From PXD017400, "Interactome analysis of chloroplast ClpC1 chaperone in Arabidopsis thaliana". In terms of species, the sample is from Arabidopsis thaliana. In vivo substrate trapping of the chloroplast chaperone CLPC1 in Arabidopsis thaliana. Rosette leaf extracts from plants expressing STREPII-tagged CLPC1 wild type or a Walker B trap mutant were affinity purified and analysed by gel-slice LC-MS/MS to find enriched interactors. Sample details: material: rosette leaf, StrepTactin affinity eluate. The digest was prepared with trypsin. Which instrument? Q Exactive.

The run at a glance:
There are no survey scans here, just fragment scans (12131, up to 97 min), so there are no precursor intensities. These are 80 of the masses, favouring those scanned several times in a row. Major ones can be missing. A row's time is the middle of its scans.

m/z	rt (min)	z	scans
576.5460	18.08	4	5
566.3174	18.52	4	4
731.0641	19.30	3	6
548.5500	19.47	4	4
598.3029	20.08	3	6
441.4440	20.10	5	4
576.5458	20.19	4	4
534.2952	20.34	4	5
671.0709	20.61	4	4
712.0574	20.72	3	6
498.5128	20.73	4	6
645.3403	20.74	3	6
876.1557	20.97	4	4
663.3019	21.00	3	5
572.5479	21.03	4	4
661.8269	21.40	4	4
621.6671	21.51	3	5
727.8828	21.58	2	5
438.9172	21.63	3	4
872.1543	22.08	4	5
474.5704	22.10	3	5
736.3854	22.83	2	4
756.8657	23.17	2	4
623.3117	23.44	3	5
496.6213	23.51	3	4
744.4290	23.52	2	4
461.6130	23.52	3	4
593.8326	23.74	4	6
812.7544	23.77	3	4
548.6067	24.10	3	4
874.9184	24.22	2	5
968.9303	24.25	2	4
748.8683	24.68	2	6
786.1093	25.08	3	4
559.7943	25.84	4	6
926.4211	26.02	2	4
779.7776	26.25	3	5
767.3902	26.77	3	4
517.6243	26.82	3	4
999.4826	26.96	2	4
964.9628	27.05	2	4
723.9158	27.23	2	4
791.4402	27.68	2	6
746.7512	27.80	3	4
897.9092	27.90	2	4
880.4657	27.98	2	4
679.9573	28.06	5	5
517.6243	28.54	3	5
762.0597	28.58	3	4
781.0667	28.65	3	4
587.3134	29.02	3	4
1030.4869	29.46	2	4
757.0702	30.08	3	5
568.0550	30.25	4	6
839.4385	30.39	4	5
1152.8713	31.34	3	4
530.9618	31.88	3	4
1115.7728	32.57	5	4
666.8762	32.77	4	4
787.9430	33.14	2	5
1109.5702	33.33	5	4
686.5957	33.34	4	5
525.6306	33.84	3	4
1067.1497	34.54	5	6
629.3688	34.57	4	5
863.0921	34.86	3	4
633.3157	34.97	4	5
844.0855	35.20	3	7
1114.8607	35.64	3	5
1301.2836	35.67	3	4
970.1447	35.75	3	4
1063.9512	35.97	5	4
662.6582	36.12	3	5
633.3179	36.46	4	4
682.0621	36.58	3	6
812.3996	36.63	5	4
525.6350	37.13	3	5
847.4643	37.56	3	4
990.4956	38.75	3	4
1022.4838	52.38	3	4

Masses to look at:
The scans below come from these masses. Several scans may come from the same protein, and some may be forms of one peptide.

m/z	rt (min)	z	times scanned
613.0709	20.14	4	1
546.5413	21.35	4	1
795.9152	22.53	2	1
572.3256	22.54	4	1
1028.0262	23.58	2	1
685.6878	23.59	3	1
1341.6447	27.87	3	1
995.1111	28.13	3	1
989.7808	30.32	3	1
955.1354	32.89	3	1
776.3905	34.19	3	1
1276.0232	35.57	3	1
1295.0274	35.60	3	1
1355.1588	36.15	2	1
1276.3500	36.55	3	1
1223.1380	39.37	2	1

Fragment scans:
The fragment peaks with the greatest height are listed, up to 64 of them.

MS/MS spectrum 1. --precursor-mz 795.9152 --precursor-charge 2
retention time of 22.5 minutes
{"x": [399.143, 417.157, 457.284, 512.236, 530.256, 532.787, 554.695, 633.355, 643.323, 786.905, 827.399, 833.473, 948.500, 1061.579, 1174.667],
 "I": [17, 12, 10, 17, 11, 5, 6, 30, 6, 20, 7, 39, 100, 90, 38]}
First choice: EASELIDSIGSDVKK 90%
Protein: Pentatricopeptide repeat-containing protein At4g16390, chloroplastic (P67, Q8GWE0)
What each peak is:
417.157	b4
512.236	b5-H2O
633.355	y6
643.323	b6
786.905	precursor-H2O^2
833.473	y8
948.500	y9
1061.579	y10
1174.667	y11

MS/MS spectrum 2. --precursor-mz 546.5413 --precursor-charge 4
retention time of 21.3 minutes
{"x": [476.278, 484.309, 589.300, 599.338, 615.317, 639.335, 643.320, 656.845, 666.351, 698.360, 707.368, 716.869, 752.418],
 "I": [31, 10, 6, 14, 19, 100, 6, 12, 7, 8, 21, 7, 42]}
First choice: KELIDTKNTADTTIYSIEK 90%
Protein: Heat shock 70 kDa protein 10, mitochondrial (HSP70-10, Q9LDZ0)
What each peak is:
476.278	y4
484.309	b4
599.338	b5
615.317	b11^2
639.335	y5
656.845	b12-H2O^2
707.368	b13-H2O^2
752.418	y6

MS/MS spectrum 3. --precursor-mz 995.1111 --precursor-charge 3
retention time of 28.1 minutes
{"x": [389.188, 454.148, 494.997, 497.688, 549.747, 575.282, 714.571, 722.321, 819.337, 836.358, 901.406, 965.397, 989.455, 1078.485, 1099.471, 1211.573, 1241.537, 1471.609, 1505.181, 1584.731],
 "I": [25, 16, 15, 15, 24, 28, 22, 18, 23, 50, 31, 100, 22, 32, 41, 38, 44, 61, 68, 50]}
First choice: FFSSKNEEELTSLDDYIENM(ox)GENQK 90%
Protein: Heat shock protein 90-5, chloroplastic (HSP90-5, Q9SIF2)
What each peak is:
549.747	b9^2
575.282	y5
722.321	y6
819.337	y7-NH3
836.358	y7
901.406	y8-CH4SO
965.397	y8
989.455	precursor-NH3^3
1078.485	y9
1211.573	b10
1241.537	y10
1471.609	y12

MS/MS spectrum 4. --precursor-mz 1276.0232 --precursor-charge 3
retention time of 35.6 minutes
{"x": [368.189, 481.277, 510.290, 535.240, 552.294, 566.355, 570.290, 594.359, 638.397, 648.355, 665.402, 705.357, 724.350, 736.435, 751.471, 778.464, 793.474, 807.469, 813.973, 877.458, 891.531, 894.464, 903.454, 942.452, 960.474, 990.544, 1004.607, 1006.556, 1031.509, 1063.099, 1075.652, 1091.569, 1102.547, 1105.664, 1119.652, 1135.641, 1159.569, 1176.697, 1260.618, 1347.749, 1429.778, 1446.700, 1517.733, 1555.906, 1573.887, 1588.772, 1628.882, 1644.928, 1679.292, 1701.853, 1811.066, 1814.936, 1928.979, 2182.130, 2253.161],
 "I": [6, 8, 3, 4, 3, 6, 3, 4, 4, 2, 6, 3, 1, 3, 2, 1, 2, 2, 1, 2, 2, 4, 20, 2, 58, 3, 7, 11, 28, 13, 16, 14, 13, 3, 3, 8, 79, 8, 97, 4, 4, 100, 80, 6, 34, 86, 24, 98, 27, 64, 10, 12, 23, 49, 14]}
First choice: GPNSITPNILKPDLIAPGVNILAAWTGAAGPTGLASDSR 99%
Protein: Subtilisin-like protease SBT1.7 (SBT1.7, O65351)
What each peak is:
481.277	internal PGVNI
510.290	internal PDLIA
535.240	y5
570.290	b6
594.359	internal PGVNIL
705.357	y7
813.973	b16-H2O^2
894.464	b9
903.454	y9
942.452	y10-H2O
960.474	y10
1006.556	b20^2
1031.509	y11
1063.099	b21^2
1091.569	y23^2
1102.547	y12
1119.652	b22^2
1135.641	b11
1159.569	y13
1260.618	y14
1446.700	y15
1517.733	y16
1555.906	b15-H2O
1573.887	b15
1588.772	y17
1628.882	y33^2
1644.928	b16
1701.853	y18
1814.936	y19
1928.979	y20
2182.130	y23
2253.161	y24

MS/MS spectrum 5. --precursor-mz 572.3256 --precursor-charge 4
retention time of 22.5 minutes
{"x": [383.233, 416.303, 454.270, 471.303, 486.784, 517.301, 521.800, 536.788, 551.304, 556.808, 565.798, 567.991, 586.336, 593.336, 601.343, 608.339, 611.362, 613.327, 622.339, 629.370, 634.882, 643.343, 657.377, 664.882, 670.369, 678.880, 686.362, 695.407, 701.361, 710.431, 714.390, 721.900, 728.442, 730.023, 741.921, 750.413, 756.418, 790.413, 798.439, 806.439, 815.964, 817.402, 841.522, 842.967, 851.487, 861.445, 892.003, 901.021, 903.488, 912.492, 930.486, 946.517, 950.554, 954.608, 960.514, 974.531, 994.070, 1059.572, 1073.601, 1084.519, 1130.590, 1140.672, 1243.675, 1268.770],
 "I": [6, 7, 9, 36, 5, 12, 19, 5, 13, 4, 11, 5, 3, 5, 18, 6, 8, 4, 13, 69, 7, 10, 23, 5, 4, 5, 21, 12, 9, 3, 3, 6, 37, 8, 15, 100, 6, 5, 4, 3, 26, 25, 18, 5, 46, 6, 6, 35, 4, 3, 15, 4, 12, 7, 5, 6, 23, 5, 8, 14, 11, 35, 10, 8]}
First choice: TTPSVVAFNTKGELLVGTPAKR 99%
Protein: Heat shock 70 kDa protein 10, mitochondrial (HSP70-10, Q9LDZ0)
What each peak is:
454.270	y4-NH3
471.303	y4
521.800	y20^4
567.991	y16^3
611.362	y6-H2O
629.370	y6
634.882	y12^2
695.407	y20^3
710.431	y7-H2O
714.390	b14-H2O^2
728.442	y7
815.964	y15^2
841.522	y8
842.967	y16-NH3^2
851.487	y16^2
892.003	y17-H2O^2
901.021	y17^2
950.554	y18^2
954.608	y9
994.070	y19^2
1140.672	y11
1268.770	y12

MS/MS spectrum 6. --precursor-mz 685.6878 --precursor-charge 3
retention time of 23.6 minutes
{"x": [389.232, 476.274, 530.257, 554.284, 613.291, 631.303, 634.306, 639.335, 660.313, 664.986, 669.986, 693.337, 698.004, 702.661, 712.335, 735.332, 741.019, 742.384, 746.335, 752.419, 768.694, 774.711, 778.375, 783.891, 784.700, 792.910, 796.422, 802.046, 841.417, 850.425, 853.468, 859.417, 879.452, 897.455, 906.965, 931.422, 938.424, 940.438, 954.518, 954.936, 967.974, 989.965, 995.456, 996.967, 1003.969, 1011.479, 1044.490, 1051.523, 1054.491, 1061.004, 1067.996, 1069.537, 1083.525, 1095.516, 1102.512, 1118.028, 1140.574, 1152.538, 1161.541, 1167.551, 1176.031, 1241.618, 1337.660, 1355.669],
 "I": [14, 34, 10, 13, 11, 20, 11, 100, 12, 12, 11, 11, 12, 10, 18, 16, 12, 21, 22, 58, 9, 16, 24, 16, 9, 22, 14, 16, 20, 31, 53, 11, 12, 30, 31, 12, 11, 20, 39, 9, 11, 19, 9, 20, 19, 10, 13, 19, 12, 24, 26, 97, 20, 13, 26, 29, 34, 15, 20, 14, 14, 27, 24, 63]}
Compared with scan 2, the neutral mass is about 128.09 Da lighter. The peaks in common include scan 2's y4, y5 and y6.
First choice: ELIDTKNTADTTIYSIEK 99%
Protein: Heat shock 70 kDa protein 10, mitochondrial (HSP70-10, Q9LDZ0)
What each peak is:
476.274	y4
554.284	b5-H2O
639.335	y5
742.384	y13^2
752.419	y6
792.910	y14^2
796.422	b7-H2O
841.417	y15-H2O^2
850.425	y15^2
853.468	y7
897.455	b8-H2O
906.965	y16^2
954.518	y8
1051.523	y9-H2O
1069.537	y9
1083.525	b10-H2O
1140.574	y10
1241.618	y11
1337.660	y12-H2O
1355.669	y12

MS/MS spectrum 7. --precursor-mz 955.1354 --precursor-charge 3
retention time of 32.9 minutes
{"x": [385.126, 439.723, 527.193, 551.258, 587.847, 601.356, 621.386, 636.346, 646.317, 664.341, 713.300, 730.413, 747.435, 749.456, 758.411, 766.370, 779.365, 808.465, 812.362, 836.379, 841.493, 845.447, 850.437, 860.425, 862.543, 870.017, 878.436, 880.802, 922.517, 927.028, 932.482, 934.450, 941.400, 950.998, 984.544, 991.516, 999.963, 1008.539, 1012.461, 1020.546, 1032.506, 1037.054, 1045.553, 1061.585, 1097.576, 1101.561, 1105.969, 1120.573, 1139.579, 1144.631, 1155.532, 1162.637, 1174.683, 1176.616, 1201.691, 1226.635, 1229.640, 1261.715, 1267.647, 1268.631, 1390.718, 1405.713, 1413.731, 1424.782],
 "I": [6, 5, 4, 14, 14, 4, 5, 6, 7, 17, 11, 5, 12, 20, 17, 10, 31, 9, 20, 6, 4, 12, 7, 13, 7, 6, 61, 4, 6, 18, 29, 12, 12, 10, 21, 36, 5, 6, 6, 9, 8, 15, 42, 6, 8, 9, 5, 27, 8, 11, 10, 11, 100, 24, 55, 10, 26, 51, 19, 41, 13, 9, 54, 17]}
First choice: APN(deam)GDAWVEANGQQYSPSQIGAFILTK 80%
Protein: Heat shock 70 kDa protein 10, mitochondrial (HSP70-10, Q9LDZ0), if the peptide is right
What each peak is:
587.847	y11^2
749.456	y7
812.362	b8
862.543	y8
941.400	b9
1174.683	y11
1261.715	y12
1424.782	y13

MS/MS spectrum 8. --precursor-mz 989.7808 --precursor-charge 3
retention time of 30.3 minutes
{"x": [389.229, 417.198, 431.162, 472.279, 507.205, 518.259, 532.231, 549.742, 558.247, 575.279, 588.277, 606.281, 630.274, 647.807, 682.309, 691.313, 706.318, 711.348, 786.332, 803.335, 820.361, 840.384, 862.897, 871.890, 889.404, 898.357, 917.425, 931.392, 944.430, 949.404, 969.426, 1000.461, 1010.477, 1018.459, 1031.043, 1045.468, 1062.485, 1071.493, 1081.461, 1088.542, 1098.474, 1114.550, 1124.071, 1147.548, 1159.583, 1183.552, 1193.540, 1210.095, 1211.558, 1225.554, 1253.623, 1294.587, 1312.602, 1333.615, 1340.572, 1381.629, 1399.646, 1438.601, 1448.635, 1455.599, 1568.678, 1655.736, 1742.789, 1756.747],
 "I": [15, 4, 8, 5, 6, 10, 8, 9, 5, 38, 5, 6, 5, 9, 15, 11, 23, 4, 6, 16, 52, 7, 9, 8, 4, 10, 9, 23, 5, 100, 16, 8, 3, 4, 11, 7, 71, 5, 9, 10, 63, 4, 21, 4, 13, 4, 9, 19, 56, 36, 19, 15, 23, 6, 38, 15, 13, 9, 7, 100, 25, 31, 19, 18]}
Compared with scan 3, the neutral mass is about 15.99 Da lighter. Recurring here: that scan's b9^2, b10 and y5. Moved by the same mass: that scan's y6 to 706.318, y7 to 820.361, y8 to 949.404, y9 to 1062.485, y10 to 1225.554.
First choice: FFSSKNEEELTSLDDYIENMGENQK 99%
Protein: Heat shock protein 90-5, chloroplastic (HSP90-5, Q9SIF2)
What each peak is:
417.198	internal TSLD
507.205	internal LDDY
518.259	y4
549.742	b9^2
558.247	y5-NH3
575.279	y5
606.281	b10^2
647.807	b11-H2O^2
691.313	b12-H2O^2
706.318	y6
711.348	b6
803.335	y7-NH3
820.361	y7
840.384	b7
862.897	b15-H2O^2
871.890	b15^2
931.392	y8-H2O
944.430	b16-H2O^2
949.404	y8
969.426	b8
1045.468	y9-NH3
1062.485	y9
1081.461	b9-NH3
1098.474	b9
1193.540	b10-H2O
1211.558	b10
1225.554	y10
1294.587	b11-H2O
1312.602	b11
1340.572	y11
1381.629	b12-H2O
1399.646	b12
1438.601	y12-NH3
1455.599	y12
1568.678	y13
1655.736	y14
1742.789	b15
1756.747	y15

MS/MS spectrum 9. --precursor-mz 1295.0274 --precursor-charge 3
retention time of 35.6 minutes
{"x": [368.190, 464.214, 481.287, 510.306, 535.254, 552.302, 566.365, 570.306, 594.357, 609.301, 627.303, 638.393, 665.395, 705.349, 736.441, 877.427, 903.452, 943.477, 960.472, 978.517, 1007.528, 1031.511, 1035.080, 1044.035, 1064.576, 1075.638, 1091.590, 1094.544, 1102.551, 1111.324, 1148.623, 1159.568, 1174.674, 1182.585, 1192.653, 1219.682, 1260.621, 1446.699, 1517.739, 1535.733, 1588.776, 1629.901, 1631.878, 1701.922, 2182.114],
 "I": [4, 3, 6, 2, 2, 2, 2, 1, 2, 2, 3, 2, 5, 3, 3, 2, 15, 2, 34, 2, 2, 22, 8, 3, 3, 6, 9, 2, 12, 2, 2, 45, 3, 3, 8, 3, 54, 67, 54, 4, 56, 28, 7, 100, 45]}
First choice: (cam)-GPNSITPNILKPDLIAPGVNILAAWTGAAGPTGLASDSR 35%
Protein: Subtilisin-like protease SBT1.7 (SBT1.7, O65351), if the peptide is right
What each peak is:
368.190	internal PGVN
464.214	y4
535.254	y5
566.365	internal PNILK
594.357	internal PGVNIL
609.301	b6-H2O
627.303	b6
705.349	y7
903.452	y9
960.472	y10
1031.511	y11
1035.080	b20^2
1064.576	b10
1102.551	y12
1159.568	y13
1174.674	b11-H2O
1192.653	b11
1260.621	y14
1446.699	y15
1517.739	y16
1588.776	y17
1701.922	b16
2182.114	y23

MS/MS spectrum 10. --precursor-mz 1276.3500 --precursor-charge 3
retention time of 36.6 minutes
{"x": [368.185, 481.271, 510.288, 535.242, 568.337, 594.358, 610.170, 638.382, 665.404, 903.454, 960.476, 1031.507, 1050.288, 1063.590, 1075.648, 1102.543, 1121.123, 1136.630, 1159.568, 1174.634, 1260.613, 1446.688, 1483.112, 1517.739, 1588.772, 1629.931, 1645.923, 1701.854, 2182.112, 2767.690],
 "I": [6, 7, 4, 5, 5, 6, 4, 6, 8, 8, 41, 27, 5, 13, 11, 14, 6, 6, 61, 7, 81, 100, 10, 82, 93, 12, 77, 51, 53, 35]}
First choice: GPN(deam)SITPNILKPDLIAPGVNILAAWTGAAGPTGLASDSR 45%; alternatively GPNSITPN(deam)ILKPDLIAPGVNILAAWTGAAGPTGLASDSR 35%
The fragments leave the site open.
Protein: Subtilisin-like protease SBT1.7 (SBT1.7, O65351), if the peptide is right
What each peak is for the first candidate:
510.288	internal PDLIA
535.242	y5
594.358	internal PGVNIL
903.454	y9
960.476	y10
1031.507	y11
1063.590	b21^2
1102.543	y12
1136.630	b11
1159.568	y13
1174.634	y25-H2O^2
1260.613	y14
1446.688	y15
1517.739	y16
1588.772	y17
1645.923	b16
1701.854	y18
2182.112	y23

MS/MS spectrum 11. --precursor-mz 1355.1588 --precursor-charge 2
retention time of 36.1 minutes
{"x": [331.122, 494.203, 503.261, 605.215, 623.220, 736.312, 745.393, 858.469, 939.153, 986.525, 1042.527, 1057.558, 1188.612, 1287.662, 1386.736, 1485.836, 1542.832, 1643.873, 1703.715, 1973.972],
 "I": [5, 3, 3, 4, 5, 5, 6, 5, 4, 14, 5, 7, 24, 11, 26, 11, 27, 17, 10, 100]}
First choice: SQDYEIGDGTTGVVVMAGALLEQAER 99%
Protein: T-complex protein 1 subunit epsilon (CCT5, O04450)
What each peak is:
331.122	b3
503.261	y4
605.215	b5-H2O
623.220	b5
736.312	b6
745.393	y6
858.469	y7
986.525	y9
1057.558	y10
1188.612	y11
1287.662	y12
1386.736	y13
1485.836	y14
1542.832	y15
1643.873	y16
1973.972	y20

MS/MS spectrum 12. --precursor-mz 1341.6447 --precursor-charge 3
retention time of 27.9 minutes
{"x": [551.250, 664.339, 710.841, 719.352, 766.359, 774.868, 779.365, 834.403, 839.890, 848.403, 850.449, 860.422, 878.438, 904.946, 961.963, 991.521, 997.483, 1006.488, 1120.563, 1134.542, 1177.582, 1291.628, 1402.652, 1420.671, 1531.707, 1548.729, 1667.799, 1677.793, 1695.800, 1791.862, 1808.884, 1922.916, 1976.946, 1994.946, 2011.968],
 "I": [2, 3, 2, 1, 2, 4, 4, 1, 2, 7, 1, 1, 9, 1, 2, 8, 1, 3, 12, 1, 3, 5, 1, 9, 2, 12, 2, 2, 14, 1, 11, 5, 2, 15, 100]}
First choice: VVPGTGPDQYN(deam)VASYM(ox)SVTLSC(cam)DHRVIDGAIGAEWLK 30%; alternatively VVPGTGPDQ(deam)YNVASYM(ox)SVTLSC(cam)DHRVIDGAIGAEWLK 15%; alternatively VVPGTGPDQYNVASYM(ox)SVTLSC(cam)DHRVIDGAIGAEWLK isolated at M+1 5%; alternatively YIKRFLALNPEC(cam)YSSSQQDPSIAPTVDYC(cam)EIETK 5%
Protein: Dihydrolipoyllysine-residue acetyltransferase component 2 of pyruvate dehydrogenase complex, mitochondrial (At3g13930, Q8RWN9), if the peptide is right
What each peak is for the first candidate:
834.403	b9-NH3
1120.563	y20^2
1531.707	b15-H2O
2011.968	precursor^2

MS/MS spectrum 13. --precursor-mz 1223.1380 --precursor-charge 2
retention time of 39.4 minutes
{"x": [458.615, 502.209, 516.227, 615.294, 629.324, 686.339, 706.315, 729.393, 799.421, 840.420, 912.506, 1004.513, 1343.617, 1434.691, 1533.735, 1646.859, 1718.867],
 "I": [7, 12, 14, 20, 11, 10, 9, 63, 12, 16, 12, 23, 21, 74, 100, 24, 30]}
First choice: VTDADIIALVSDEVFQPEAVWK 45%; alternatively VTDADLIALVSDEVFQPEAVWK 45%
Leucine and isoleucine cannot be told apart here.
Protein: 2-isopropylmalate synthase 1, chloroplastic (IPMS1, Q9LPR4) (or a close relative)
What each peak is for the first candidate:
502.209	b5
615.294	b6
729.393	y6
799.421	b8
840.420	y7-NH3
912.506	b9
1004.513	y8
1434.691	y12
1533.735	y13
1646.859	y14

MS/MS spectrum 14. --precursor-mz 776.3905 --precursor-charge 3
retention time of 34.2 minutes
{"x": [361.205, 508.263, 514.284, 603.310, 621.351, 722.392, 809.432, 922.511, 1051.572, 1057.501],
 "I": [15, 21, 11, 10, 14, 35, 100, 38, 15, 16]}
First choice: LTELGYQLDDEQLSTIFWR 90%
Protein: 2-isopropylmalate synthase 1, chloroplastic (IPMS1, Q9LPR4)
What each peak is:
361.205	y2
508.263	y3
514.284	b5
621.351	y4
722.392	y5
809.432	y6
922.511	y7

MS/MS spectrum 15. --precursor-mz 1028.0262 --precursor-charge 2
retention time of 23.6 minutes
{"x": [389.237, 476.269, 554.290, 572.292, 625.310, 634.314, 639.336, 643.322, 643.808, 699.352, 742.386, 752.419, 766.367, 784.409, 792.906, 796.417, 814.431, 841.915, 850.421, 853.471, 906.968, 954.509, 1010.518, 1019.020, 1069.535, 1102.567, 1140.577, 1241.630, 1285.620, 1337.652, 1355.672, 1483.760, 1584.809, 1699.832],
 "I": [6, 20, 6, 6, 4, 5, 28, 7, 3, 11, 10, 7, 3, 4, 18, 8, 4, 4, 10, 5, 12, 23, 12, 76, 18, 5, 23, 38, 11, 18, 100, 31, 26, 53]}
The same neutral mass as scan 6, in a different charge state and at about the same time. Shared peaks include that scan's y9, y10, y11, y12, y13^2, y14^2, y15^2 and y16^2.
First choice: ELIDTKNTADTTIYSIEK 99%
Protein: Heat shock 70 kDa protein 10, mitochondrial (HSP70-10, Q9LDZ0)
What each peak is:
389.237	y3
476.269	y4
554.290	b5-H2O
572.292	b5
639.336	y5
643.322	b12-H2O^2
643.808	b12-NH3^2
742.386	y13^2
752.419	y6
792.906	y14^2
796.417	b7-H2O
814.431	b7
841.915	y15-NH3^2
850.421	y15^2
853.471	y7
906.968	y16^2
954.509	y8
1019.020	precursor-H2O^2
1069.535	y9
1140.577	y10
1241.630	y11
1285.620	b12-H2O
1337.652	y12-H2O
1355.672	y12
1483.760	y13
1584.809	y14
1699.832	y15

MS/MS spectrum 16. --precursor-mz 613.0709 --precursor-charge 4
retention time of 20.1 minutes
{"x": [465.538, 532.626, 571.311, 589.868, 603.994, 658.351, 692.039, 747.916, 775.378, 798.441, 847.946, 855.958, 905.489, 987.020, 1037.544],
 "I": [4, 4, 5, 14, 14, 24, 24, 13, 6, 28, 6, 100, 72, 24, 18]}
First choice: FDITYVDTNSDKKRPIMIHR 90%
Protein: Threonine--tRNA ligase, chloroplastic/mitochondrial 2 (EMB2761, F4IFC5)
What each peak is:
532.626	y13^3
589.868	y9^2
603.994	y15^3
658.351	y16^3
692.039	y17^3
747.916	y12^2
798.441	y13^2
855.958	y14^2
905.489	y15^2
987.020	y16^2
1037.544	y17^2

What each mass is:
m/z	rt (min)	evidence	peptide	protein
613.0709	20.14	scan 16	FDITYVDTNSDKKRPIMIHR	EMB2761
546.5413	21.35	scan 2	KELIDTKNTADTTIYSIEK	HSP70-10
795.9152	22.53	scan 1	EASELIDSIGSDVKK	P67
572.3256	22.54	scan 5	TTPSVVAFNTKGELLVGTPAKR	HSP70-10
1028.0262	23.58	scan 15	ELIDTKNTADTTIYSIEK	HSP70-10
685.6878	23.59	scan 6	ELIDTKNTADTTIYSIEK	HSP70-10
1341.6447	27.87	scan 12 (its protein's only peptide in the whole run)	VVPGTGPDQYN(deam)VASYM(ox)SVTLSC(cam)DHRVIDGAIGAEWLK (only a guess)	At3g13930, if the peptide is right (rests on one peptide)
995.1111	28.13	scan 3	FFSSKNEEELTSLDDYIENM(ox)GENQK	HSP90-5
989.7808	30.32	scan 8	FFSSKNEEELTSLDDYIENMGENQK	HSP90-5
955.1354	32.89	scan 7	APN(deam)GDAWVEANGQQYSPSQIGAFILTK (uncertain)	HSP70-10, if the peptide is right
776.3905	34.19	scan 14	LTELGYQLDDEQLSTIFWR	IPMS1
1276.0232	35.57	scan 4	GPNSITPNILKPDLIAPGVNILAAWTGAAGPTGLASDSR	SBT1.7
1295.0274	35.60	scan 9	(cam)-GPNSITPNILKPDLIAPGVNILAAWTGAAGPTGLASDSR (only a guess)	SBT1.7, if the peptide is right
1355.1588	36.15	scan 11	SQDYEIGDGTTGVVVMAGALLEQAER	CCT5
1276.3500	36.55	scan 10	GPN(deam)SITPNILKPDLIAPGVNILAAWTGAAGPTGLASDSR (only a guess)	SBT1.7, if the peptide is right
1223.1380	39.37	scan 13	VTDADIIALVSDEVFQPEAVWK (I or L uncertain)	IPMS1 (or a close relative)

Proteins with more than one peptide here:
- Scans 2, 5, 6 and 15: 3 peptides of Heat shock 70 kDa protein 10, mitochondrial (HSP70-10, Q9LDZ0). These scans cover residues 90-111 and 579-597 of its 682 residues. Scan 7 may belong here too.
- Scans 13 and 14: 2 peptides of 2-isopropylmalate synthase 1, chloroplastic (IPMS1, Q9LPR4). These scans cover residues 439-457 and 468-489 of its 631 residues. 1 of the peptides could also come from a close relative.